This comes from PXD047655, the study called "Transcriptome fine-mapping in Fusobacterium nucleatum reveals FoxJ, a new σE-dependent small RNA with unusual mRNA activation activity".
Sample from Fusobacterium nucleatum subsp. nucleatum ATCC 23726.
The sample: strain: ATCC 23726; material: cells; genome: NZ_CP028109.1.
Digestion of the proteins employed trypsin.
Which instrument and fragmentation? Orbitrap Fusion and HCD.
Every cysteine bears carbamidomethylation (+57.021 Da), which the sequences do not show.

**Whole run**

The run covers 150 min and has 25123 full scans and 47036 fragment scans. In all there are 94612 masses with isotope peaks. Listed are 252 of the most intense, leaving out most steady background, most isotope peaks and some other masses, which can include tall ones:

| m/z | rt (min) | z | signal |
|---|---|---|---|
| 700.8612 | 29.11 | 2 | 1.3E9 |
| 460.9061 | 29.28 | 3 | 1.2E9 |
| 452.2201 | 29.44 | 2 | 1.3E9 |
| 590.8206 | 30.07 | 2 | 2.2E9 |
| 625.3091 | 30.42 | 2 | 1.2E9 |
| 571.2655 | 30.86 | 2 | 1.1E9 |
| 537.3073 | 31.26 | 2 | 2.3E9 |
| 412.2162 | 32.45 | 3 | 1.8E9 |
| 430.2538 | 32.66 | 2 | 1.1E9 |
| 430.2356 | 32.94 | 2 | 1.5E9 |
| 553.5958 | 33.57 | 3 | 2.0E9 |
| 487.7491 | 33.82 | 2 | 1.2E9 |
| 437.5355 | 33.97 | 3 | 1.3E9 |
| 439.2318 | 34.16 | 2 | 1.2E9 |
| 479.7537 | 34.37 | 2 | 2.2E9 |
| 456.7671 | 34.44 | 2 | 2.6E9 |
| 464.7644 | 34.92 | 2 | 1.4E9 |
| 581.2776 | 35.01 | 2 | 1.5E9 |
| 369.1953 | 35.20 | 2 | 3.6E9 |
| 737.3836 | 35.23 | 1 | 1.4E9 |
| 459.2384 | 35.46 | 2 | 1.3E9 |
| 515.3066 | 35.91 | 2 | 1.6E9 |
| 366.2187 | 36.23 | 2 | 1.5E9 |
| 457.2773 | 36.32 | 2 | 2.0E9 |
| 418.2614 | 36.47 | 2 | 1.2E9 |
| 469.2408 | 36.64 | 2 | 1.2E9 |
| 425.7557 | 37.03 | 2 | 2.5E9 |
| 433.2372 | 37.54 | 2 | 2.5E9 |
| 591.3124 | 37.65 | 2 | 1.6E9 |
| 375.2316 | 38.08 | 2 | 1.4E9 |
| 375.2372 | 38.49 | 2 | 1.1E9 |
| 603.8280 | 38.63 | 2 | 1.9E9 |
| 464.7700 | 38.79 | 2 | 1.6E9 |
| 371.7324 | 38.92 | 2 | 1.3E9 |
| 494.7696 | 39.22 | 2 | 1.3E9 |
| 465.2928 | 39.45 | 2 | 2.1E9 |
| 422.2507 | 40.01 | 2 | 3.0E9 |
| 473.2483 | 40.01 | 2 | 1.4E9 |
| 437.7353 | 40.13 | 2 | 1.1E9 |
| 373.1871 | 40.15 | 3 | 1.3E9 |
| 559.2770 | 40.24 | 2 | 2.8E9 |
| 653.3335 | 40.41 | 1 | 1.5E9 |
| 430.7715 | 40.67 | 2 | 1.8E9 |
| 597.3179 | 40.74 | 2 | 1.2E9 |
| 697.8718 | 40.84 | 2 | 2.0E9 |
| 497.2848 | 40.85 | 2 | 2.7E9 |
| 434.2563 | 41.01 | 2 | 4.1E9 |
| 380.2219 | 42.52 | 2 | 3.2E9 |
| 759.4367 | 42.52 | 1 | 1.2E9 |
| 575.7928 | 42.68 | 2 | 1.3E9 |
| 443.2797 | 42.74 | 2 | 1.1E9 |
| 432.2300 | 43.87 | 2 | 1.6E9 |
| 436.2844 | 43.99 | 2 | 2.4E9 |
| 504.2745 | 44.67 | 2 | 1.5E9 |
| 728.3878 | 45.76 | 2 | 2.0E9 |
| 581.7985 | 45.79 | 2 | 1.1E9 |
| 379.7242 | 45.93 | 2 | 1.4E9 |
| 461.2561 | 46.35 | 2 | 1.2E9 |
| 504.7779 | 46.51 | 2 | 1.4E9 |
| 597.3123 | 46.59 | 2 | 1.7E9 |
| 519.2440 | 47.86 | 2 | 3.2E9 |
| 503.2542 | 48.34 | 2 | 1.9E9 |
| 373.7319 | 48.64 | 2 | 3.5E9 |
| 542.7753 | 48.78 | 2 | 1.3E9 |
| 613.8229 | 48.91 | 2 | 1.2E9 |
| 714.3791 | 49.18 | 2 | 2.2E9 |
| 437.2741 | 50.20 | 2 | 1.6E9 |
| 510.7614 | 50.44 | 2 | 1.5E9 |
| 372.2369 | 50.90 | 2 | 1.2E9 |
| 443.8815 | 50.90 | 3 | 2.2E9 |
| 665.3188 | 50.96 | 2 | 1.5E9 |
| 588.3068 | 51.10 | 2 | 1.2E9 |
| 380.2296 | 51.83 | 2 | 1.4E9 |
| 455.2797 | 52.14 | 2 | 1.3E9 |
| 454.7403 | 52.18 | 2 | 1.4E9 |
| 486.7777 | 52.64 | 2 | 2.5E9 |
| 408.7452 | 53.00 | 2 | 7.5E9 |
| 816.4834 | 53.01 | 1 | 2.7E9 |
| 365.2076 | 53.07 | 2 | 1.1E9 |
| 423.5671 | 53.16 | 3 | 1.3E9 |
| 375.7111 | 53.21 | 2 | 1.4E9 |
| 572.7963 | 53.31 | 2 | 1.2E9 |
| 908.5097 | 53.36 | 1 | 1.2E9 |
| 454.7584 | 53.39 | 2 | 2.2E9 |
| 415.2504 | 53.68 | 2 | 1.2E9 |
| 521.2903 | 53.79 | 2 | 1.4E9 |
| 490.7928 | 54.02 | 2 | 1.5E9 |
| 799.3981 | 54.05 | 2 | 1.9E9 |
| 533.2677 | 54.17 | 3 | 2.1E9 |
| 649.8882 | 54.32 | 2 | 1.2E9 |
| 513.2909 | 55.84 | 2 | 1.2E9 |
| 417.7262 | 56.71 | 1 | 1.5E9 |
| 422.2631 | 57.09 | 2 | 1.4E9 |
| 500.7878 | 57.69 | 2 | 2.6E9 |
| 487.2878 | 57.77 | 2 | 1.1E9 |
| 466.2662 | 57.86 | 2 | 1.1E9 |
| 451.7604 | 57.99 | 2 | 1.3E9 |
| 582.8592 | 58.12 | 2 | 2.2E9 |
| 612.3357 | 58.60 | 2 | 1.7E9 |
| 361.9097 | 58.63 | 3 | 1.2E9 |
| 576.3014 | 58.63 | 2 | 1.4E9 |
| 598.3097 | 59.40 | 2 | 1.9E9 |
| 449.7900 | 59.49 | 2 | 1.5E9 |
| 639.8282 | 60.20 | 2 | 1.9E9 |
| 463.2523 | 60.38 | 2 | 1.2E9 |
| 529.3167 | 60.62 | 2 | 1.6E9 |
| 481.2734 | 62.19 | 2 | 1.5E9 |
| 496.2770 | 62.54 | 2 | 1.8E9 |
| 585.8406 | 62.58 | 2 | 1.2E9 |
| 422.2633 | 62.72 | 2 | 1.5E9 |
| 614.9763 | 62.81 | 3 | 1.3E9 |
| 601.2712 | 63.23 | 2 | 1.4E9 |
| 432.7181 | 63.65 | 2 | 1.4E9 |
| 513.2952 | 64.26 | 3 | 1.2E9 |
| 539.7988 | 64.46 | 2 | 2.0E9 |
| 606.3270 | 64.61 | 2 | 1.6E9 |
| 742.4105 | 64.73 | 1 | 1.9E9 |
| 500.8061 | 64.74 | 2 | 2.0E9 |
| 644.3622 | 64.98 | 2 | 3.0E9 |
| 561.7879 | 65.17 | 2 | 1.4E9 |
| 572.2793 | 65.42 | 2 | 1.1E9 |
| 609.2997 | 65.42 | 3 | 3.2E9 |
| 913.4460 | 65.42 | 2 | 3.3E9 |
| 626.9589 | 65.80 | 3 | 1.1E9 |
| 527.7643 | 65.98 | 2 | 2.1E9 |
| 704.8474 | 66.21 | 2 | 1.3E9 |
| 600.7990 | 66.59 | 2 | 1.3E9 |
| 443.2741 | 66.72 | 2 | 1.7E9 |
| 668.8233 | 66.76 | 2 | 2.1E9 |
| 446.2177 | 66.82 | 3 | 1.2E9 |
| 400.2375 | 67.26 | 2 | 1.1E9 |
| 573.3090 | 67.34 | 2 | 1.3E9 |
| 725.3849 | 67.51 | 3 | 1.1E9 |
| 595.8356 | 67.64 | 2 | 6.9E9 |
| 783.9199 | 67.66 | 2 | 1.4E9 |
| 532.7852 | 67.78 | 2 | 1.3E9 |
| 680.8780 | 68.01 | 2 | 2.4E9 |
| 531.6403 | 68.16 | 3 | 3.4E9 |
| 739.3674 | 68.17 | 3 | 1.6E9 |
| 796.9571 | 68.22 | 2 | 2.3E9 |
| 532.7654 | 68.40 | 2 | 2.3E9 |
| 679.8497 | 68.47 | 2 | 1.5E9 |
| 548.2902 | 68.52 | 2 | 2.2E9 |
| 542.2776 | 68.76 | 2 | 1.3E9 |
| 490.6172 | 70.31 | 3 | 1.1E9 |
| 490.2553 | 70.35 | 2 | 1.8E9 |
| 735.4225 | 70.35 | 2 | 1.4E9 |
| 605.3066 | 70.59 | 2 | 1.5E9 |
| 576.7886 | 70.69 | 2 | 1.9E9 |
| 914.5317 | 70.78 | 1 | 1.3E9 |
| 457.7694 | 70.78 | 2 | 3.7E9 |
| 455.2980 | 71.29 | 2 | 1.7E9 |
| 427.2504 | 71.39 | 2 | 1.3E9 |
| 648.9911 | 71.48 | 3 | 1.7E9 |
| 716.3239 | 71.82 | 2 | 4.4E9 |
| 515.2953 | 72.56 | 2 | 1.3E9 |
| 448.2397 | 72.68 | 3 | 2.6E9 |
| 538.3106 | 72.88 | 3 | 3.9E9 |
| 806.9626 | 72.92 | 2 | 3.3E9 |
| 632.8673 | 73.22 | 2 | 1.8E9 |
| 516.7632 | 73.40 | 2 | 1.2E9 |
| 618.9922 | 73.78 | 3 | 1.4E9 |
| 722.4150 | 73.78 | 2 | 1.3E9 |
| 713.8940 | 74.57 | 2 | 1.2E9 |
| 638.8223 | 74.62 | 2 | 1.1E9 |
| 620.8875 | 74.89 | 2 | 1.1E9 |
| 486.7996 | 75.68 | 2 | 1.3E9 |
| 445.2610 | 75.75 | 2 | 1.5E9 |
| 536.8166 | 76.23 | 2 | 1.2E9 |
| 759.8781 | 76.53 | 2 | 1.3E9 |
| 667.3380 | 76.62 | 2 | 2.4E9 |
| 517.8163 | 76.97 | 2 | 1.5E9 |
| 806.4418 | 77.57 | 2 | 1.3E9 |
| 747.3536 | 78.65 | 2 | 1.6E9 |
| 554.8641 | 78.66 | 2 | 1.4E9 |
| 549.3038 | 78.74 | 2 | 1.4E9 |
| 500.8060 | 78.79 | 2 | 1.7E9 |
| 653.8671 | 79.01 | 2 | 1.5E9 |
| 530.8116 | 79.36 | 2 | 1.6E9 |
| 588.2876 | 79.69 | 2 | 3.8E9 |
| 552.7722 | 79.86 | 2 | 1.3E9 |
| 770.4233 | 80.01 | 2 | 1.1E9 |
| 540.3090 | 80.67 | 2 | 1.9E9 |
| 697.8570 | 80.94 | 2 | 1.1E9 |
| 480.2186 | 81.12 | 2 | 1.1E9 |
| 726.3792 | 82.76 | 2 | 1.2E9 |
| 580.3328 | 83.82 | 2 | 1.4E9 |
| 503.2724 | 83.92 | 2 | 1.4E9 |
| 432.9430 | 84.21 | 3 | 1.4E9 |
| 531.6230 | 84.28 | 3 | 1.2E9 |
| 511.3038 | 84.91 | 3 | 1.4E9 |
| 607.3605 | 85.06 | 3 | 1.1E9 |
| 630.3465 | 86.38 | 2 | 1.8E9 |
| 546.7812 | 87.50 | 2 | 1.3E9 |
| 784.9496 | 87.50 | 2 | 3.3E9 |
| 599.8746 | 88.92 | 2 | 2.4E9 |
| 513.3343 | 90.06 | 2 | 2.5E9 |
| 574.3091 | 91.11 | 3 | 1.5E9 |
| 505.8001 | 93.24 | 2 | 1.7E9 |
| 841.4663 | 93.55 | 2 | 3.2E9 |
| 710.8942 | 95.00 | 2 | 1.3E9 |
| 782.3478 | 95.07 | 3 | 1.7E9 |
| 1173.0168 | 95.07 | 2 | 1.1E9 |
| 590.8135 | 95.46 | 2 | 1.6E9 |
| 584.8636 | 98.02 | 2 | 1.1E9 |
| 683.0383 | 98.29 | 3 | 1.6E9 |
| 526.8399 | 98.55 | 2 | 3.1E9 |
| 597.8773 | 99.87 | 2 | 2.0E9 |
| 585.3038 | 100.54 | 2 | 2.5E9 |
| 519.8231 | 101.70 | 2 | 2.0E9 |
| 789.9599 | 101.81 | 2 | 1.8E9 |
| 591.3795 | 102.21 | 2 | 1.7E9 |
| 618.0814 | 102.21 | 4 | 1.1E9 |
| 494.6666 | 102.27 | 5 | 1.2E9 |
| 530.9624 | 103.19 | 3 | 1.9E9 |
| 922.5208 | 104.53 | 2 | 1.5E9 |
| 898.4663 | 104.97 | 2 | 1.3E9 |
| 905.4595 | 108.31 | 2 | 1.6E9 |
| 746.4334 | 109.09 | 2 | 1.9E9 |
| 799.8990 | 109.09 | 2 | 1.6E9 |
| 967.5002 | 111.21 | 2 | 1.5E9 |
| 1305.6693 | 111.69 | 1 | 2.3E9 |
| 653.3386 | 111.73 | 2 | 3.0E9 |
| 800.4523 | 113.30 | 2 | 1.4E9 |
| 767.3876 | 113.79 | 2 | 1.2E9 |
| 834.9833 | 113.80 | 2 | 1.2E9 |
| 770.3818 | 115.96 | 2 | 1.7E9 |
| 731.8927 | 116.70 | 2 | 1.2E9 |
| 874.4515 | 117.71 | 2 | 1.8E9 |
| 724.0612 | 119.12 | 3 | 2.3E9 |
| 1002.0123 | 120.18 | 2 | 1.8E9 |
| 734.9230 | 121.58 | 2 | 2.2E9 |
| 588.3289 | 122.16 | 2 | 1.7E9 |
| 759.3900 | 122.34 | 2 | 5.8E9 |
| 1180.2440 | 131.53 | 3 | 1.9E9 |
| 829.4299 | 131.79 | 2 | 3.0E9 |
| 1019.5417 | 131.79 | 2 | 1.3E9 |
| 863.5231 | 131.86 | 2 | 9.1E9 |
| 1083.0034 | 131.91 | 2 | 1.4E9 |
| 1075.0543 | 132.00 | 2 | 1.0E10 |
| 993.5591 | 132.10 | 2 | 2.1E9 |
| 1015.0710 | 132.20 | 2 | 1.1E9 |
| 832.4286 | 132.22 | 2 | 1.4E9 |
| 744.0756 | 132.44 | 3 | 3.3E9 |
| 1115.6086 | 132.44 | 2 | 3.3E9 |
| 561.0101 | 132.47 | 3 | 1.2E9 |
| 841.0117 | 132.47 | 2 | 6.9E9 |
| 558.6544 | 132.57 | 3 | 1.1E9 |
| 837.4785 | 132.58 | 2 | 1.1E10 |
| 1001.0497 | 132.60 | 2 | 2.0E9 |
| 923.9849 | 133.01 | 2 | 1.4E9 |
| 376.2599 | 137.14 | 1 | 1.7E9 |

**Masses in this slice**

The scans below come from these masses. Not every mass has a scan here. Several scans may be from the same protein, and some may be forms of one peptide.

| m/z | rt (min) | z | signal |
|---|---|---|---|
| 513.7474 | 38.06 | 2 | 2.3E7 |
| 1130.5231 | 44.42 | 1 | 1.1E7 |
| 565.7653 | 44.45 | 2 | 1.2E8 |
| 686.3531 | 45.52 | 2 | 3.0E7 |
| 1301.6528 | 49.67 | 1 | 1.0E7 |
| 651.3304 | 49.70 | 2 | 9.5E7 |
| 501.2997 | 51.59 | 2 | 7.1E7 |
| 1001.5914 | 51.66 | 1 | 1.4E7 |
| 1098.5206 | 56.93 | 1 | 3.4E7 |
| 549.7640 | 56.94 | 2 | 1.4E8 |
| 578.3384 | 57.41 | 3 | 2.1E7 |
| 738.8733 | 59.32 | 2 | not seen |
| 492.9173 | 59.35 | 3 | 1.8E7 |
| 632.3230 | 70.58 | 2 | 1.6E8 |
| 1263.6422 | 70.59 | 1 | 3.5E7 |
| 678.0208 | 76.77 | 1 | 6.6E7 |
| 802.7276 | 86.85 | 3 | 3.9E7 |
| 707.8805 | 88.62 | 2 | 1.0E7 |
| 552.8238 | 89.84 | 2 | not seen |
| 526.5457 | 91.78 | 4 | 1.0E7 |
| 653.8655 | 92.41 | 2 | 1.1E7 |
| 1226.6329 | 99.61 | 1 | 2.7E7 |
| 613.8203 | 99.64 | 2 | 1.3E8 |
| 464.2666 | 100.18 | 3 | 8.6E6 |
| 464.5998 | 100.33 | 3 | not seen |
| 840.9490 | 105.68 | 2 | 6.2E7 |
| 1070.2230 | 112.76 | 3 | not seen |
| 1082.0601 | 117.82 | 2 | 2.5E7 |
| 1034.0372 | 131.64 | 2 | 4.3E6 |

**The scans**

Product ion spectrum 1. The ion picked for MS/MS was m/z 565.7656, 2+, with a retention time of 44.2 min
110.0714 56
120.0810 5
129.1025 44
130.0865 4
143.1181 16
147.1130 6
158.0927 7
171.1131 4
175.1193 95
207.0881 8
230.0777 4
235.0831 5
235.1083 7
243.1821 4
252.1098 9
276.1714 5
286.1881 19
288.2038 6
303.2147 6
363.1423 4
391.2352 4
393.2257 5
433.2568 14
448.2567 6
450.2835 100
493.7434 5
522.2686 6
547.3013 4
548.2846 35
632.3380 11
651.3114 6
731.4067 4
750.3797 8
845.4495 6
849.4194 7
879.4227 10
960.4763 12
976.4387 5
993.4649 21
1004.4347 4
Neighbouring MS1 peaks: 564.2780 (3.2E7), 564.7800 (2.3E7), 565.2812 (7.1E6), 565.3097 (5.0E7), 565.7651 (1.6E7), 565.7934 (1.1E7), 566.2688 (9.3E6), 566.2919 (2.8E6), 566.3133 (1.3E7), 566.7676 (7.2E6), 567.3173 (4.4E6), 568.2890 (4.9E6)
Fragment assignments: y(1) +R at 175.1193 | y(3) +AF at 393.2257 | y(4) +E at 522.2686 | y(5) +E at 651.3114 | y(6) +V at 750.3797 | y(7) +E at 879.4227 | y(8) +N at 993.4649 | b(2) +HN at 252.1098 | y(1)-NH3 at 158.0927 | y(8)-NH3 at 976.4387 | b(2)-NH3 at 235.0831 | b(3)-H2O at 363.1423 | immonium H at 110.0714 | immonium F at 120.0810
Assignment: HNEVEEAFR (prob. 99%)
From: 1-phosphofructokinase (pfkB, D5RB97)

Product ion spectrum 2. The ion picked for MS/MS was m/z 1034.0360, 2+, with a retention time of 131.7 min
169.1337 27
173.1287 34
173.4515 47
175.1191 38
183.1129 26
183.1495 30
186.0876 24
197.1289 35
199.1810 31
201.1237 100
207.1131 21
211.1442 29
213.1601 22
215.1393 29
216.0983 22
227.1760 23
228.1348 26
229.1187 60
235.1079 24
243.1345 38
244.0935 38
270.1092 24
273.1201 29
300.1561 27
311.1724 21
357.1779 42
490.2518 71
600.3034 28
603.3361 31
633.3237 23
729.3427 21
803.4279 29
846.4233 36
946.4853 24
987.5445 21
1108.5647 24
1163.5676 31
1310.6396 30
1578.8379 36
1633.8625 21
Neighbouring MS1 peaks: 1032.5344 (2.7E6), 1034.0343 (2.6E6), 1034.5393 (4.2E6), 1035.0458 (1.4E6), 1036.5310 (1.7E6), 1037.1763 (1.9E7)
Fragment assignments: y(4) at 490.2518 | y(5) +I at 603.3361 | y(8) +GGE at 846.4233 | b(2) +LS at 201.1237 | b(10) at 1108.5647 | y(2)-H2O at 229.1187 | b(2)-H2O at 183.1129 | b(3)-H2O at 311.1724 | a(2) at 173.1287 | int. LGG at 228.1348 | int. GGE at 244.0935 | int. SQG at 273.1201 | int. GEI at 300.1561 | int. LGGE at 357.1779
Assignment: LSQGFGLLEYLGGEIKDEV (prob. 90%)
From: CRISPR-associated endoribonuclease Cas6 (cas6, D5RD31)

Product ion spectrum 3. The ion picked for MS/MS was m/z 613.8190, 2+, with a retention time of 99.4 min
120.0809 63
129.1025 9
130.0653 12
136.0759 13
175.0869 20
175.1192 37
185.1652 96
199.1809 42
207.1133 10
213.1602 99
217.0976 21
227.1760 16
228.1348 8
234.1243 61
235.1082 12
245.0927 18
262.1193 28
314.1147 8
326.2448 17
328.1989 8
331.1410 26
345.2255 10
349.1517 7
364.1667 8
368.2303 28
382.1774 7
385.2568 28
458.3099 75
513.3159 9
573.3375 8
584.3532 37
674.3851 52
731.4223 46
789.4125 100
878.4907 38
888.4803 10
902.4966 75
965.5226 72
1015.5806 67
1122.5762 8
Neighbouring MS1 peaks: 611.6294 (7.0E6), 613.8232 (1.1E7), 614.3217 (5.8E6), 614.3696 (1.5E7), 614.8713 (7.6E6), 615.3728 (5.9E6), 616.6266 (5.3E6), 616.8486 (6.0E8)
Fragment assignments: y(1) +R at 175.1192 | y(3) +PL at 385.2568 | y(4) +Q at 513.3159 | y(5) +A at 584.3532 | y(6) +F at 731.4223 | y(7) +F at 878.4907 | y(8) +S at 965.5226 | b(2) +NF at 262.1193 | b(3) +S at 349.1517 | y(3)-NH3 at 368.2303 | b(2)-NH3 at 245.0927 | b(3)-H2O at 331.1410 | a(2) at 234.1243 | int. FSF-H2O at 364.1667 | int. FSF at 382.1774 | immonium F at 120.0809
Assignment: NFSFFAQPLR (prob. 99%)
From: 1-phosphofructokinase (pfkB, D5RB97)

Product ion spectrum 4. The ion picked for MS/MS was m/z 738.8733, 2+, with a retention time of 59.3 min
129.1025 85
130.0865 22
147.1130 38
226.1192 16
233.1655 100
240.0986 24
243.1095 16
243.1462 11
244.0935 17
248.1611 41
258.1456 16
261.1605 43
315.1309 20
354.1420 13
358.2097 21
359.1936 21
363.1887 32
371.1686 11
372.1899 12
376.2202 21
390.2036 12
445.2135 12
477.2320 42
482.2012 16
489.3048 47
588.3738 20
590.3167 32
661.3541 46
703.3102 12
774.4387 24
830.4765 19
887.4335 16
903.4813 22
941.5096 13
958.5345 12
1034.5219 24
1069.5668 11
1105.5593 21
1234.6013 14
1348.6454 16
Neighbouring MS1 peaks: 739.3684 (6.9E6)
Fragment assignments: y(1) +K at 147.1130 | y(3) +SE at 363.1887 | y(4) +N at 477.2320 | y(5) +L at 590.3167 | y(6) +A at 661.3541 | y(7) +I at 774.4387 | y(8) +E at 903.4813 | y(9) +M at 1034.5219 | y(10) +A at 1105.5593 | y(11) +E at 1234.6013 | y(12) +N at 1348.6454 | b(2) +KN at 243.1462 | b(3) +E at 372.1899 | b(6) +AME at 703.3102 | b(8) +IA at 887.4335 | y(1)-H2O at 129.1025 | y(1)-NH3 at 130.0865 | y(2)-H2O at 258.1456 | b(2)-NH3 at 226.1192 | int. NE at 244.0935 | int. NEA at 315.1309 | int. AMEI at 445.2135
Assignment: KNEAMEIALNSEK (prob. 99%)
From: Putative adenylate-forming enzyme (paaK, D5RCS8)
Probably mixed in: FLEQQNQVLQTK, 2+, precursor 738.40. Ions: y(2) at 248.1611 | b(2) at 261.1605 | y(3) at 376.2202 | b(3) at 390.2036 | y(4) at 489.3048 | y(5) at 588.3738 | y(7) at 830.4765 | y(8) at 958.5345

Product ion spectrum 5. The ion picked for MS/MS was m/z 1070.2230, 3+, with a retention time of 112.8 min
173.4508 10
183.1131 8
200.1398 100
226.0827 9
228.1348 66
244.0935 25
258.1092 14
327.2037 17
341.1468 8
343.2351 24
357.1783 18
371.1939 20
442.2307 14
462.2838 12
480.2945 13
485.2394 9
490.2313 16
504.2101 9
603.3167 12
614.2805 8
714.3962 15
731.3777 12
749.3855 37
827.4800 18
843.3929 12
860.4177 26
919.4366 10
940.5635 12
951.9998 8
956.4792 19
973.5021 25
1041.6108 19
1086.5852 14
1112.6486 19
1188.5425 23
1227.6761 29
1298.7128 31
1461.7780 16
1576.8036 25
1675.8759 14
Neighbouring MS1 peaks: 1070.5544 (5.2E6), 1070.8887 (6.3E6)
Fragment assignments: no ion series assigned
Assignment: unidentified

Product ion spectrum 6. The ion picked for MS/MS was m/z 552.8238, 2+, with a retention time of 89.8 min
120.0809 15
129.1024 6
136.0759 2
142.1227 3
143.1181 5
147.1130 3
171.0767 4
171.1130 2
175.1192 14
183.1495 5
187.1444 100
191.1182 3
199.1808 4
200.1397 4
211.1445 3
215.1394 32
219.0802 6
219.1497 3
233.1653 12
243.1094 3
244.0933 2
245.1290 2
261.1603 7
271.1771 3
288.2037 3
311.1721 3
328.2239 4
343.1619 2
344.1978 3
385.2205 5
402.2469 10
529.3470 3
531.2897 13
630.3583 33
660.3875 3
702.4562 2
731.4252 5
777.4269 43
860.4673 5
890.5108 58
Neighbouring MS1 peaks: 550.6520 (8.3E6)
Fragment assignments: y(1) +R at 175.1192 | y(2) +I at 288.2037 | y(3) +N at 402.2469 | y(4) +E at 531.2897 | y(5) +V at 630.3583 | y(6) +F at 777.4269 | y(7) +L at 890.5108 | b(2) +TI at 215.1394 | b(3) +L at 328.2239 | y(2)-NH3 at 271.1771 | y(3)-NH3 at 385.2205 | a(2) at 187.1444 | int. LF-CO at 233.1653 | int. EN at 244.0933 | int. LF at 261.1603 | int. VEN at 343.1619 | immonium F at 120.0809
Assignment: TILFVENIR (prob. 99%)
From: Putative adenylate-forming enzyme (paaK, D5RCS8)

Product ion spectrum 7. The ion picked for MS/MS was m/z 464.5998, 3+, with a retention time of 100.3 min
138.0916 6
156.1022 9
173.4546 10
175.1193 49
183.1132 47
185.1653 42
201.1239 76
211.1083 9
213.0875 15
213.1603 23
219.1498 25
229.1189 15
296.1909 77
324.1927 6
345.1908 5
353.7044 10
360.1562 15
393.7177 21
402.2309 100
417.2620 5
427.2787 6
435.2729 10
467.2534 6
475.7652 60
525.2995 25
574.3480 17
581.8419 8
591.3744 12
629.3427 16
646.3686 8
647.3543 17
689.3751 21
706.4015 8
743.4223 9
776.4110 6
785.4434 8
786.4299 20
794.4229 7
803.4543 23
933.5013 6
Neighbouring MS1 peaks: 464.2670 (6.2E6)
Fragment assignments: y(1) +R at 175.1193 | y(4) +FIR at 591.3744 | y(4) 2+ at 296.1909 | y(5) +D at 706.4015 | y(5) 2+ at 353.7044 | y(6) +P at 803.4543 | y(6) 2+ at 402.2309 | y(7) 2+ +F at 475.7652 | y(8) 2+ +V at 525.2995 | y(9) 2+ +I at 581.8419 | b(2) +EV at 229.1189 | y(3)-NH3 at 427.2787 | y(4)-NH3 at 574.3480 | y(5)-NH3 at 689.3751 | y(5)-NH3 2+ at 345.1908 | y(6)-H2O at 785.4434 | y(6)-NH3 at 786.4299 | y(6)-NH3 2+ at 393.7177 | y(7)-NH3 at 933.5013 | y(7)-NH3 2+ at 467.2534 | b(2)-H2O at 211.1083 | b(3)-H2O at 324.1927 | a(2) at 201.1239 | int. VI-CO at 185.1653 | int. PD at 213.0875 | int. VI at 213.1603 | int. FPD at 360.1562 | int. FIR at 417.2620 | int. PDFIR at 629.3427
Assignment: EVIVFPDFIRR picked at isotope +1 (prob. 99%)
From: Putative adenylate-forming enzyme (paaK, D5RCS8)

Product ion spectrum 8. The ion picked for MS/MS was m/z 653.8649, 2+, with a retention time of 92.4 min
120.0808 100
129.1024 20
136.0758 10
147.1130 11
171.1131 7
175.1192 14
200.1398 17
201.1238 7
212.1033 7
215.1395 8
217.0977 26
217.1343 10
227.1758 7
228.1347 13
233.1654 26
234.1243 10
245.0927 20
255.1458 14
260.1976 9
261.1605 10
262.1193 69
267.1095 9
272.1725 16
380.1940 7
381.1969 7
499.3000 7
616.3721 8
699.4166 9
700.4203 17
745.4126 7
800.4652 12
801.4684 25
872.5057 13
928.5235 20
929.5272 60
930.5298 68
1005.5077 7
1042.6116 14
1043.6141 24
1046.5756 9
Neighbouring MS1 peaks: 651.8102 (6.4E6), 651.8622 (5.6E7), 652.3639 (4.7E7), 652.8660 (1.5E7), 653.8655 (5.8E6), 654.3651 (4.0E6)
Fragment assignments: y(1) +K at 147.1130 | y(2) +I at 260.1976 | y(5) +IEN at 616.3721 | y(6) +E at 745.4126 | y(9) +TSL at 1046.5756 | b(2) +LF at 261.1605 | y(1)-H2O at 129.1024 | a(2) at 233.1654 | immonium F at 120.0808
Assignment: LFTSLEIENIK (prob. 99%)
From: Putative adenylate-forming enzyme (paaK, D5RCS8)

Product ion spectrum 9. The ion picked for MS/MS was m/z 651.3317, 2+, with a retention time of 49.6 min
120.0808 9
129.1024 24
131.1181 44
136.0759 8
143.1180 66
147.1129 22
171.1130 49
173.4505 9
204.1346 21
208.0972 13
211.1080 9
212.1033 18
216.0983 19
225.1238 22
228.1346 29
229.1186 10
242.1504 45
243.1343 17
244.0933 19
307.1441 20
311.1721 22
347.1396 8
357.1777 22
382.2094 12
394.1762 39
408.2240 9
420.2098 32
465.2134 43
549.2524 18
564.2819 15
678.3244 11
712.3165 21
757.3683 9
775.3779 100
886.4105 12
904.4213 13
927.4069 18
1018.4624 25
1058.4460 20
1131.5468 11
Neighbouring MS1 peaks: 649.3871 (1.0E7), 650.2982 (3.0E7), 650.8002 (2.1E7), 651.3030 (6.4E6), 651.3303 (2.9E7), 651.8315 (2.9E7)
Fragment assignments: y(1) +K at 147.1129 | y(2) +C at 307.1441 | y(3) +S at 394.1762 | y(4) +A at 465.2134 | y(5) +V at 564.2819 | y(6) +N at 678.3244 | y(7) +P at 775.3779 | y(8) +E at 904.4213 | y(9) +N at 1018.4624 | y(10) +L at 1131.5468 | b(2) +AV at 171.1130 | y(1)-H2O at 129.1024 | y(7)-H2O at 757.3683 | y(8)-H2O at 886.4105 | a(2) at 143.1180 | int. PN at 212.1033 | int. NE-CO at 216.0983 | int. LN at 228.1346 | int. NE at 244.0933 | int. PNV at 311.1721 | int. LNE at 357.1777 | int. PNVA at 382.2094
Assignment: AVLNEPNVASCK (prob. 99%)
From: Lipoprotein (HMPREF0397_1037, D5RCV2)
Probably mixed in: LQMSQYESEGK, 2+, precursor 650.30. Ions: y(2) at 204.1346 | b(2) at 242.1504 | y(4) at 420.2098 | y(5) at 549.2524 | y(6) at 712.3165 | y(8) at 927.4069 | y(9) at 1058.4460

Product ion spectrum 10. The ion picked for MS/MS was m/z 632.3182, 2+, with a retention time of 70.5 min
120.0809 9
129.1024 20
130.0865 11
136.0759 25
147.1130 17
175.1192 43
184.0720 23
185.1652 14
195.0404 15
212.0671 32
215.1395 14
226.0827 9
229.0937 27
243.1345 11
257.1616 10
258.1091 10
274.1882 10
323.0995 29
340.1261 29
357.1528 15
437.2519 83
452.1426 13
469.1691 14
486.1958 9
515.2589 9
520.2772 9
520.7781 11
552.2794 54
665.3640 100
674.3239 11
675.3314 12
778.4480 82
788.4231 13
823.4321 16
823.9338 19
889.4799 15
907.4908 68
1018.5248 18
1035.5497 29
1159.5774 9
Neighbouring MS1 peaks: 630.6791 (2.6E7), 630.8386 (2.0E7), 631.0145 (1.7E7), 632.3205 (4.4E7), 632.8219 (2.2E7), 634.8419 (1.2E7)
Fragment assignments: y(1) +R at 175.1192 | y(2) +V at 274.1882 | y(3) +Y at 437.2519 | y(4) +D at 552.2794 | y(5) +I at 665.3640 | y(6) +I at 778.4480 | y(7) +E at 907.4908 | y(8) +Q at 1035.5497 | b(2) +NN at 229.0937 | b(3) +Q at 357.1528 | b(4) +E at 486.1958 | y(2)-NH3 at 257.1616 | y(7)-H2O at 889.4799 | y(8)-NH3 at 1018.5248 | b(2)-NH3 at 212.0671 | b(3)-NH3 at 340.1261 | b(4)-NH3 at 469.1691 | int. EI-CO at 215.1395 | int. EI at 243.1345 | int. QE at 258.1091 | immonium Y at 136.0759
Assignment: NNQEIIDYVR (prob. 99%)
From: 1-phosphofructokinase (pfkB, D5RB97)

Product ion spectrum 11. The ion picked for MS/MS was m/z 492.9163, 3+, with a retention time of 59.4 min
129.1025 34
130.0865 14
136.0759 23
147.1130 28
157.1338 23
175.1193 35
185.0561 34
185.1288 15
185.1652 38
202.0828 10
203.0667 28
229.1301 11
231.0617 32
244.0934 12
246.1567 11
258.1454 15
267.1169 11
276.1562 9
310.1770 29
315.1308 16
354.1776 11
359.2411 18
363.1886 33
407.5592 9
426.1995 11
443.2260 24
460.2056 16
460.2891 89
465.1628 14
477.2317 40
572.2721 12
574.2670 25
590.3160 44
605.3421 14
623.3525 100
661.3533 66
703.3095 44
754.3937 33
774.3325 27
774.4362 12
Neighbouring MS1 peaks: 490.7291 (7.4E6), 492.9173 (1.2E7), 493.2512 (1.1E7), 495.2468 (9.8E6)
The same neutral mass as scan 4, at another charge and at about the same time. Shared peaks include scan 4's b(6), y(1), y(3), y(4), y(5), y(6) and y(7).
Fragment assignments: y(1) +K at 147.1130 | y(2) +E at 276.1562 | y(3) +S at 363.1886 | y(4) +N at 477.2317 | y(5) +L at 590.3160 | y(6) +A at 661.3533 | y(7) +I at 774.4362 | b(4) at 443.2260 | b(5) +M at 574.2670 | b(6) +E at 703.3095 | y(1)-H2O at 129.1025 | y(1)-NH3 at 130.0865 | y(2)-H2O at 258.1454 | y(4)-NH3 at 460.2056 | b(3)-H2O at 354.1776 | b(4)-NH3 at 426.1995 | int. NEA at 315.1308
Assignment: KNEAMEIALNSEK (prob. 99%)
From: Putative adenylate-forming enzyme (paaK, D5RCS8)

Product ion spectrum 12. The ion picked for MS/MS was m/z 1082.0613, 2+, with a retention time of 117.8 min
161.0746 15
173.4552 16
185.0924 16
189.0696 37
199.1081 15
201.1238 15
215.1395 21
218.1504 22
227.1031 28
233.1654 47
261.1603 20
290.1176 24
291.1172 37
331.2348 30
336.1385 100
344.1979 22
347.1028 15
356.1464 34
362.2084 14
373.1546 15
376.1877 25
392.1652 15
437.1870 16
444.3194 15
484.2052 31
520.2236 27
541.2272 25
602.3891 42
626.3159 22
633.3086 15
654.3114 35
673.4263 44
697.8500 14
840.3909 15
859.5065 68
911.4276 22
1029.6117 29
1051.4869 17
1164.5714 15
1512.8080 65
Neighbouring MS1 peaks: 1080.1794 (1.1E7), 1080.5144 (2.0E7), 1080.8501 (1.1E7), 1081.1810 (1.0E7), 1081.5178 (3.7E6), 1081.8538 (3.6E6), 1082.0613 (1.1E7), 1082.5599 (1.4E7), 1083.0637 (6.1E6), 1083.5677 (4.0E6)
Fragment assignments: y(2) +AK at 218.1504 | y(3) +L at 331.2348 | y(4) +I at 444.3194 | y(6) +GT at 602.3891 | y(7) +A at 673.4263 | y(8) +W at 859.5065 | y(10) +GI at 1029.6117 | y(14) at 1512.8080 | b(2) +GM at 189.0696 | b(3) +F at 336.1385 | y(2)-NH3 at 201.1238 | b(6)-H2O at 633.3086 | a(2) at 161.0746 | int. TP at 199.1081 | int. IT at 215.1395 | int. PE at 227.1031 | int. FI-CO at 233.1654 | int. FI at 261.1603 | int. FIT-H2O at 344.1979 | int. PEE at 356.1464 | int. FIT at 362.2084 | int. PEEQ at 484.2052 | int. PEEQG at 541.2272 | int. PEEQGI at 654.3114
Assignment: GMFITTPEEQGIWAGTILAK (prob. 99%)
From: Putative adenylate-forming enzyme (paaK, D5RCS8)

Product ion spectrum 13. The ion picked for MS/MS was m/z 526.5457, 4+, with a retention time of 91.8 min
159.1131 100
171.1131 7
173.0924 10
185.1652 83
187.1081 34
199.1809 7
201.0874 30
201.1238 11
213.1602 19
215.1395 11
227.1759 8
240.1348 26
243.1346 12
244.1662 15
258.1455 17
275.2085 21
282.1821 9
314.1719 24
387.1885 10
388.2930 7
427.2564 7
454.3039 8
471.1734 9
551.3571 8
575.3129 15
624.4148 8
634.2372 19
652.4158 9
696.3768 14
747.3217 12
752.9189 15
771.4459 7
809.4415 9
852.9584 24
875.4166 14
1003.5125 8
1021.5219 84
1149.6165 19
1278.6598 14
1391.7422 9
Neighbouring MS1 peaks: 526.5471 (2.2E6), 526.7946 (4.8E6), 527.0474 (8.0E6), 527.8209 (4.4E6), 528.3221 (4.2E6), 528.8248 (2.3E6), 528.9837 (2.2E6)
Fragment assignments: y(2) +KK at 275.2085 | y(3) +I at 388.2930 | y(4) +Y at 551.3571 | y(6) +EE at 809.4415 | y(8) +PD at 1021.5219 | y(9) +K at 1149.6165 | y(9) 2+ at 575.3129 | y(10) +E at 1278.6598 | y(11) +L at 1391.7422 | y(11) 2+ at 696.3768 | y(12) 2+ +I at 752.9189 | y(14) 2+ +AE at 852.9584 | b(2) +VI at 213.1602 | y(8)-H2O at 1003.5125 | b(3)-H2O at 282.1821 | a(2) at 185.1652 | int. SV-CO at 159.1131 | int. VA at 171.1131 | int. AE-CO at 173.0924 | int. SV at 187.1081 | int. IL-CO at 199.1809 | int. AE at 201.0874 | int. IS at 201.1238 | int. EI-CO at 215.1395 | int. IL at 227.1759 | int. EK-H2O at 240.1348 | int. EI at 243.1346 | int. EK at 258.1455 | int. AEI at 314.1719 | int. SVAE at 387.1885 | int. AEIL at 427.2564 | int. PDEE at 471.1734 | int. PDEEY at 634.2372 | int. PDEEYI at 747.3217
Assignment: VISVAEILEKPDEEYIKK (prob. 99%)
From: Putative adenylate-forming enzyme (paaK, D5RCS8)

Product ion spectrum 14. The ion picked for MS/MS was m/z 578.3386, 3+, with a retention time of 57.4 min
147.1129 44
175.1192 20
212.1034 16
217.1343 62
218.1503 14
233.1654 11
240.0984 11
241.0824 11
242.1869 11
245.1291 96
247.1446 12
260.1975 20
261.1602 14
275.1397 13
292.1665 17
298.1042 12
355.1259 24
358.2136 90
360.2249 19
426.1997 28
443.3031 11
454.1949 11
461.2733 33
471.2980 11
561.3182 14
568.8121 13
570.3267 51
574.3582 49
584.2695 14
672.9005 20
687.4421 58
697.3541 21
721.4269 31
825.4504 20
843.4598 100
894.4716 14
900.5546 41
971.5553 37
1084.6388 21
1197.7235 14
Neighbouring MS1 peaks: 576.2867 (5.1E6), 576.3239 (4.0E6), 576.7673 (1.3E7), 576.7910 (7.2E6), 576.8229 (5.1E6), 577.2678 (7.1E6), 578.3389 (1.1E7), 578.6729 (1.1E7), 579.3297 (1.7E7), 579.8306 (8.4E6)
Fragment assignments: y(1) +K at 147.1129 | y(2) +L at 260.1975 | y(7) at 843.4598 | y(8) +K at 971.5553 | y(9) +I at 1084.6388 | y(10) +L at 1197.7235 | y(12) 2+ +PF at 721.4269 | b(2) +YK at 292.1665 | y(2)-H2O at 242.1869 | y(7)-H2O at 825.4504 | b(2)-NH3 at 275.1397 | int. PFL at 358.2136 | int. PFLI at 471.2980 | int. PNKDE at 584.2695 | int. PNKDEL at 697.3541
Assignment: YKPFLIKPNKDELK (prob. 99%)
From: 1-phosphofructokinase (pfkB, D5RB97)
Probably mixed in: QEGGVILTGGVK, 2+, precursor 579.33. Ions: y(4) at 360.2249 | y(5) at 461.2733 | y(6) at 574.3582 | y(7) at 687.4421 | y(10) at 900.5546

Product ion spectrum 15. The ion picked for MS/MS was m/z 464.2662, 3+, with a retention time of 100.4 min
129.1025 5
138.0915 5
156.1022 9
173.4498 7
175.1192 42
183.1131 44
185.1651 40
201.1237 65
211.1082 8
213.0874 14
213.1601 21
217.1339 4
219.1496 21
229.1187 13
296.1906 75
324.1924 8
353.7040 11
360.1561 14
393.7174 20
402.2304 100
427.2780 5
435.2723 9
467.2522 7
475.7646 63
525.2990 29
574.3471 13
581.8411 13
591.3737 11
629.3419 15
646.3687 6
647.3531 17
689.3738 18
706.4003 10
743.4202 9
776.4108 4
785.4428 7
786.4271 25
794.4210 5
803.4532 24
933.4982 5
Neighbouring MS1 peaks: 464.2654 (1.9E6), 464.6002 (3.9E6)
Fragment assignments: y(1) +R at 175.1192 | y(4) +FIR at 591.3737 | y(4) 2+ at 296.1906 | y(5) +D at 706.4003 | y(5) 2+ at 353.7040 | y(6) +P at 803.4532 | y(6) 2+ at 402.2304 | y(7) 2+ +F at 475.7646 | y(8) 2+ +V at 525.2990 | y(9) 2+ +I at 581.8411 | b(2) +EV at 229.1187 | y(3)-NH3 at 427.2780 | y(4)-NH3 at 574.3471 | y(5)-NH3 at 689.3738 | y(6)-H2O at 785.4428 | y(6)-NH3 at 786.4271 | y(6)-NH3 2+ at 393.7174 | y(7)-NH3 at 933.4982 | y(7)-NH3 2+ at 467.2522 | b(2)-H2O at 211.1082 | b(3)-H2O at 324.1924 | a(2) at 201.1237 | int. VI-CO at 185.1651 | int. PD at 213.0874 | int. VI at 213.1601 | int. FPD at 360.1561 | int. PDFIR at 629.3419
Assignment: EVIVFPDFIRR (prob. 99%)
From: Putative adenylate-forming enzyme (paaK, D5RCS8)

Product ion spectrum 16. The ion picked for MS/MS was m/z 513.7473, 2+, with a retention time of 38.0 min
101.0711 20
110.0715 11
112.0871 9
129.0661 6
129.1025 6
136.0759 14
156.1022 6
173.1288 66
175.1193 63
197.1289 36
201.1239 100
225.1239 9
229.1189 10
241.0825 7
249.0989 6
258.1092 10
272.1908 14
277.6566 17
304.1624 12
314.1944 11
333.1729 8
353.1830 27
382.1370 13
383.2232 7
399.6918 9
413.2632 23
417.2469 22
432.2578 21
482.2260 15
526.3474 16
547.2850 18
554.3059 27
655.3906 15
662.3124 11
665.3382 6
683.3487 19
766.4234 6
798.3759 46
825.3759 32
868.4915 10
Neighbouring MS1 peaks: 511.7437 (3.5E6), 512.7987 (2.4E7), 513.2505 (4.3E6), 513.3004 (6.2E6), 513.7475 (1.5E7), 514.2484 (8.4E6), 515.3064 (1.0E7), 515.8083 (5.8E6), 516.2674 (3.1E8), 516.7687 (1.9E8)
Fragment assignments: y(1) +R at 175.1193 | y(2) +E at 304.1624 | y(3) +I at 417.2469 | y(4) +H at 554.3059 | y(4) 2+ at 277.6566 | y(5) +E at 683.3487 | y(6) +D at 798.3759 | y(6) 2+ at 399.6918 | b(2) +DI at 229.1189 | y(5)-H2O at 665.3382 | y(5)-H2O 2+ at 333.1729 | a(2) at 201.1239 | int. DEH at 382.1370 | immonium H at 110.0715 | immonium R-NH3 at 112.0871
Assignment: DIDEHIER (prob. 99%)
From: Putative adenylate-forming enzyme (paaK, D5RCS8)

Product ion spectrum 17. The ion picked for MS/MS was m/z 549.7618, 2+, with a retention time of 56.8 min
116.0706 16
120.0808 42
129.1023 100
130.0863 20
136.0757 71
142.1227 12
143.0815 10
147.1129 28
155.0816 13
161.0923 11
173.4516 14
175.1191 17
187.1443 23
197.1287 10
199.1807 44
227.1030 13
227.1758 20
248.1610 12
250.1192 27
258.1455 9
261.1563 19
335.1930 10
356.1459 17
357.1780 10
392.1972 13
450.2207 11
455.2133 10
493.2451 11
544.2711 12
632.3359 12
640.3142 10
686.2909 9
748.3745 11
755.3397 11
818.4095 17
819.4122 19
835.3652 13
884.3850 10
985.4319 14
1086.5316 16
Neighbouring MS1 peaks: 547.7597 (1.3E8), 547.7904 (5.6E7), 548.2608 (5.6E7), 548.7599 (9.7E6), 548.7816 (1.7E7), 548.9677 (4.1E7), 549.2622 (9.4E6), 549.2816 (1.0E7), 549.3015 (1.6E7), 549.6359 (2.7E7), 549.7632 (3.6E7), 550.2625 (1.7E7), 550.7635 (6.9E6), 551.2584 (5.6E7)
Fragment assignments: y(1) +K at 147.1129 | y(2) +N at 261.1563 | y(3) +M at 392.1972 | y(4) +T at 493.2451 | y(5) +F at 640.3142 | y(6) +D at 755.3397 | y(7) +E at 884.3850 | y(8) +T at 985.4319 | y(1)-H2O at 129.1023 | y(1)-NH3 at 130.0863 | b(2)-H2O at 197.1287 | a(2) at 187.1443 | immonium F at 120.0808
Assignment: ITEDFTMNK (prob. 99%)
From: Putative adenylate-forming enzyme (paaK, D5RCS8)

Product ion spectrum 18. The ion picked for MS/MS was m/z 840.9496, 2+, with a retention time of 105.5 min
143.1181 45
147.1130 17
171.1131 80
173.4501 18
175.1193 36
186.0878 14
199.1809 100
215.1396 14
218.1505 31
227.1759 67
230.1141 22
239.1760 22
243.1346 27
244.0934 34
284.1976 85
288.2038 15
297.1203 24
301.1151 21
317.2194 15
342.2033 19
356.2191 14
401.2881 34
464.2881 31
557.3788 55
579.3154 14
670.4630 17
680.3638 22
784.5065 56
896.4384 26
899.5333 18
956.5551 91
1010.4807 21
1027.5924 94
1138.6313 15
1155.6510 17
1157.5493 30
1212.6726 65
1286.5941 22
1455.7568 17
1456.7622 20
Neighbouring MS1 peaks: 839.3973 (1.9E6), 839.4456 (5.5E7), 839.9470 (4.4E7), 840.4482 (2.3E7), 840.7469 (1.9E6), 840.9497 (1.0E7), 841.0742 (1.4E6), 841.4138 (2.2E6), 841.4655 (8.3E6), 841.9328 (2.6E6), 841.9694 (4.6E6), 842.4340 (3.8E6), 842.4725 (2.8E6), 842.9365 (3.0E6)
Fragment assignments: no ion series assigned
Assignment: unidentified
Part of the spectrum fits: LLDQGQAGDNIGVLLR, 2+, precursor 841.47. Ions: y(1) at 175.1193 | b(2) at 227.1759 | y(2) at 288.2038 | b(3) at 342.2033 | y(3) at 401.2881 | y(5) at 557.3788 | y(6) at 670.4630 | y(7) at 784.5065 | y(8) at 899.5333 | y(9) at 956.5551 | y(10) at 1027.5924 | y(11) at 1155.6510 | y(12) at 1212.6726 | y(14) at 1455.7568

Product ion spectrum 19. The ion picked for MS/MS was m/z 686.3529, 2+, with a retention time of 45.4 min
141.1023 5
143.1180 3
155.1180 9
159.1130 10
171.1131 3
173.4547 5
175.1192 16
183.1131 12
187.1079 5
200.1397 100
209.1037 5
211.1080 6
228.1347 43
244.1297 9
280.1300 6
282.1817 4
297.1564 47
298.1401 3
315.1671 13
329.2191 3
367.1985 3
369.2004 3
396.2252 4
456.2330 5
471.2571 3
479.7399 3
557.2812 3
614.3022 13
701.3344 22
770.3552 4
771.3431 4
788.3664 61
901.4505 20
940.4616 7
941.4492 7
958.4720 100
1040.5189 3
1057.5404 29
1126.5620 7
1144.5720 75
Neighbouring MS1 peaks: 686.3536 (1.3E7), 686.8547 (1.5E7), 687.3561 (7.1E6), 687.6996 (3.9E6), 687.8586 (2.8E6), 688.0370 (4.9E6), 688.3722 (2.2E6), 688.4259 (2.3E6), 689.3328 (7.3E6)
Fragment assignments: y(1) +R at 175.1192 | y(3) +GH at 369.2004 | y(4) +S at 456.2330 | y(5) +T at 557.2812 | y(6) +G at 614.3022 | y(7) +S at 701.3344 | y(8) +S at 788.3664 | y(9) +L at 901.4505 | y(10) +G at 958.4720 | y(10) 2+ at 479.7399 | y(11) +V at 1057.5404 | y(12) +S at 1144.5720 | b(2) +NI at 228.1347 | b(3) +S at 315.1671 | b(5) +VG at 471.2571 | y(8)-H2O at 770.3552 | y(8)-NH3 at 771.3431 | y(10)-H2O at 940.4616 | y(10)-NH3 at 941.4492 | y(11)-NH3 at 1040.5189 | y(12)-H2O at 1126.5620 | b(2)-NH3 at 211.1080 | b(3)-H2O at 297.1564 | b(3)-NH3 at 298.1401 | b(4)-H2O at 396.2252 | a(2) at 200.1397 | int. GL-CO at 143.1180 | int. SV-CO at 159.1130 | int. GL at 171.1131 | int. SV at 187.1079 | int. SVG at 244.1297
Assignment: NISVGLSSGTSGHR (prob. 99%)
From: Putative adenylate-forming enzyme (paaK, D5RCS8)

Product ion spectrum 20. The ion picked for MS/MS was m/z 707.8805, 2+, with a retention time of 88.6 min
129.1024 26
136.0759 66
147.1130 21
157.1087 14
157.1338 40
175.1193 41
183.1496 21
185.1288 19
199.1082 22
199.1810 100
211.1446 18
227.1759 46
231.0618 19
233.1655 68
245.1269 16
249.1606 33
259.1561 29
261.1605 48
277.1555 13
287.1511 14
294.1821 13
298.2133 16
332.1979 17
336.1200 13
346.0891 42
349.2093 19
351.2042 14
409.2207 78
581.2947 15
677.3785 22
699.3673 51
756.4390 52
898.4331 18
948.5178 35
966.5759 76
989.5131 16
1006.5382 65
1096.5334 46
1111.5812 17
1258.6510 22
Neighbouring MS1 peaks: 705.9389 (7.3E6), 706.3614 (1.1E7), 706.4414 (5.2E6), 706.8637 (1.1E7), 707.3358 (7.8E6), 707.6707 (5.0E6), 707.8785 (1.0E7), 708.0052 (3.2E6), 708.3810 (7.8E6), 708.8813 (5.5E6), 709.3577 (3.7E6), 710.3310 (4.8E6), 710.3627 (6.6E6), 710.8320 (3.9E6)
Fragment assignments: y(1) +R at 175.1193 | y(3) +FS at 409.2207 | y(8) at 948.5178 | y(9) +Y at 1111.5812 | y(10) +F at 1258.6510 | b(5) at 677.3785 | b(8) +ITD at 1006.5382 | y(1)-H2O at 157.1087 | y(2)-NH3 at 245.1269 | b(2)-NH3 at 287.1511 | b(8)-NH3 at 989.5131 | precursor-NH3 2+ at 699.3673 | immonium Y at 136.0759
Assignment: RFYPIITDFSR (prob. 99%)
From: Putative adenylate-forming enzyme (paaK, D5RCS8)

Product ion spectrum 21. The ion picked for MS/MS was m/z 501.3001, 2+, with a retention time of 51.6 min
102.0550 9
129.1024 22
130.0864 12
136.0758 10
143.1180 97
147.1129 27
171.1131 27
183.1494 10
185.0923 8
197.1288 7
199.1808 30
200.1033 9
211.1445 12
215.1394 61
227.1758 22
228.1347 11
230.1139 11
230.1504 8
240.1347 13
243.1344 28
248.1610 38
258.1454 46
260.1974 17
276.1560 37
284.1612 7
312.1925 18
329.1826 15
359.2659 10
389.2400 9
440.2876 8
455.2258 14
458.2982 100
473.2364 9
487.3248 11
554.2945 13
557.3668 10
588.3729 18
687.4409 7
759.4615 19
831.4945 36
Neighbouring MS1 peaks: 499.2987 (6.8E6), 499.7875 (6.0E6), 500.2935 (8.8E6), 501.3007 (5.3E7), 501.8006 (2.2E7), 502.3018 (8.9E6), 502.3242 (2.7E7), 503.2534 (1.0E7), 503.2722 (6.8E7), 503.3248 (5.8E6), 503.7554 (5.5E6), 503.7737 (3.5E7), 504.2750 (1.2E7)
Fragment assignments: y(1) +K at 147.1129 | y(2) +I at 260.1974 | y(3) +V at 359.2659 | y(5) +GA at 487.3248 | y(6) +T at 588.3729 | y(7) +V at 687.4409 | y(9) +GS at 831.4945 | b(2) +AV at 171.1131 | b(3) +G at 228.1347 | y(1)-H2O at 129.1024 | y(1)-NH3 at 130.0864 | b(7)-H2O at 554.2945 | a(2) at 143.1180 | int. TGA at 230.1139 | int. VTG-H2O at 240.1347 | int. VTG at 258.1454 | int. VTGA at 329.1826
Assignment: AVGSVTGAVIK (prob. 90%)
From: Lipoprotein (HMPREF0397_1037, D5RCV2)

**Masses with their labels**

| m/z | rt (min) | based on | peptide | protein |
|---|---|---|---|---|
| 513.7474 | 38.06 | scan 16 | DIDEHIER | paaK |
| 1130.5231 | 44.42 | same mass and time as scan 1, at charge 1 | HNEVEEAFR | pfkB |
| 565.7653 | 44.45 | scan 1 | HNEVEEAFR | pfkB |
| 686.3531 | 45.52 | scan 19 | NISVGLSSGTSGHR | paaK |
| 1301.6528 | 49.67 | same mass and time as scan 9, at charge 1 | AVLNEPNVASCK | Lipoprotein (D5RCV2) |
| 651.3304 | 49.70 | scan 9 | AVLNEPNVASCK | Lipoprotein (D5RCV2) |
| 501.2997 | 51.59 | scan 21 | AVGSVTGAVIK | Lipoprotein (D5RCV2) |
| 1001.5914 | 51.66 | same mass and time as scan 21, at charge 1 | AVGSVTGAVIK | Lipoprotein (D5RCV2) |
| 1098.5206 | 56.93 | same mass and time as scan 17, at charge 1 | ITEDFTMNK | paaK |
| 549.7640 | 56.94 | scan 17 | ITEDFTMNK | paaK |
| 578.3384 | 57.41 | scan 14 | YKPFLIKPNKDELK | pfkB |
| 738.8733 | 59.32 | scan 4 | KNEAMEIALNSEK | paaK |
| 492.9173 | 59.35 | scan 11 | KNEAMEIALNSEK | paaK |
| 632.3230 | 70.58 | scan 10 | NNQEIIDYVR | pfkB |
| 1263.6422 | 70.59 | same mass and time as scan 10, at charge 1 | NNQEIIDYVR | pfkB |
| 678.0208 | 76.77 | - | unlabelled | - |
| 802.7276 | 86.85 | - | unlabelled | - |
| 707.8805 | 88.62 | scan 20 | RFYPIITDFSR | paaK |
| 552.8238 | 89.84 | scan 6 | TILFVENIR | paaK |
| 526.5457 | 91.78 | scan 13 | VISVAEILEKPDEEYIKK | paaK |
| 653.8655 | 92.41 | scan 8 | LFTSLEIENIK | paaK |
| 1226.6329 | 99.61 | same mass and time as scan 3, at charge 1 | NFSFFAQPLR | pfkB |
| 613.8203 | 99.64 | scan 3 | NFSFFAQPLR | pfkB |
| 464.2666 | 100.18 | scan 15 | EVIVFPDFIRR | paaK |
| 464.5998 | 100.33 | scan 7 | EVIVFPDFIRR picked at isotope +1 | paaK |
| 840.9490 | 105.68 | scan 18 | unlabelled | - |
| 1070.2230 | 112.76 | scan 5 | unlabelled | - |
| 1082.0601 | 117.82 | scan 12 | GMFITTPEEQGIWAGTILAK | paaK |
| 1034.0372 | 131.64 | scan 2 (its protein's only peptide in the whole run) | LSQGFGLLEYLGGEIKDEV | cas6 (rests on one peptide) |

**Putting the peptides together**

- Scans 1, 3, 10 and 14: 4 peptides of 1-phosphofructokinase (pfkB, D5RB97). These scans cover residues 178-191, 200-209, 234-243 and 269-277 of its 314 residues.
- Scans 4, 6, 7, 8, 11, 12, 13, 15, 16, 17, 19 and 20: 10 peptides of Putative adenylate-forming enzyme (paaK, D5RCS8). These scans cover residues 60-68, 85-97, 107-140, 181-188, 223-240, 285-295, 345-364 and 398-408 of its 431 residues.
- Scans 9 and 21: 2 peptides of Lipoprotein (HMPREF0397_1037, D5RCV2). These scans cover residues 35-45 and 133-144 of its 153 residues.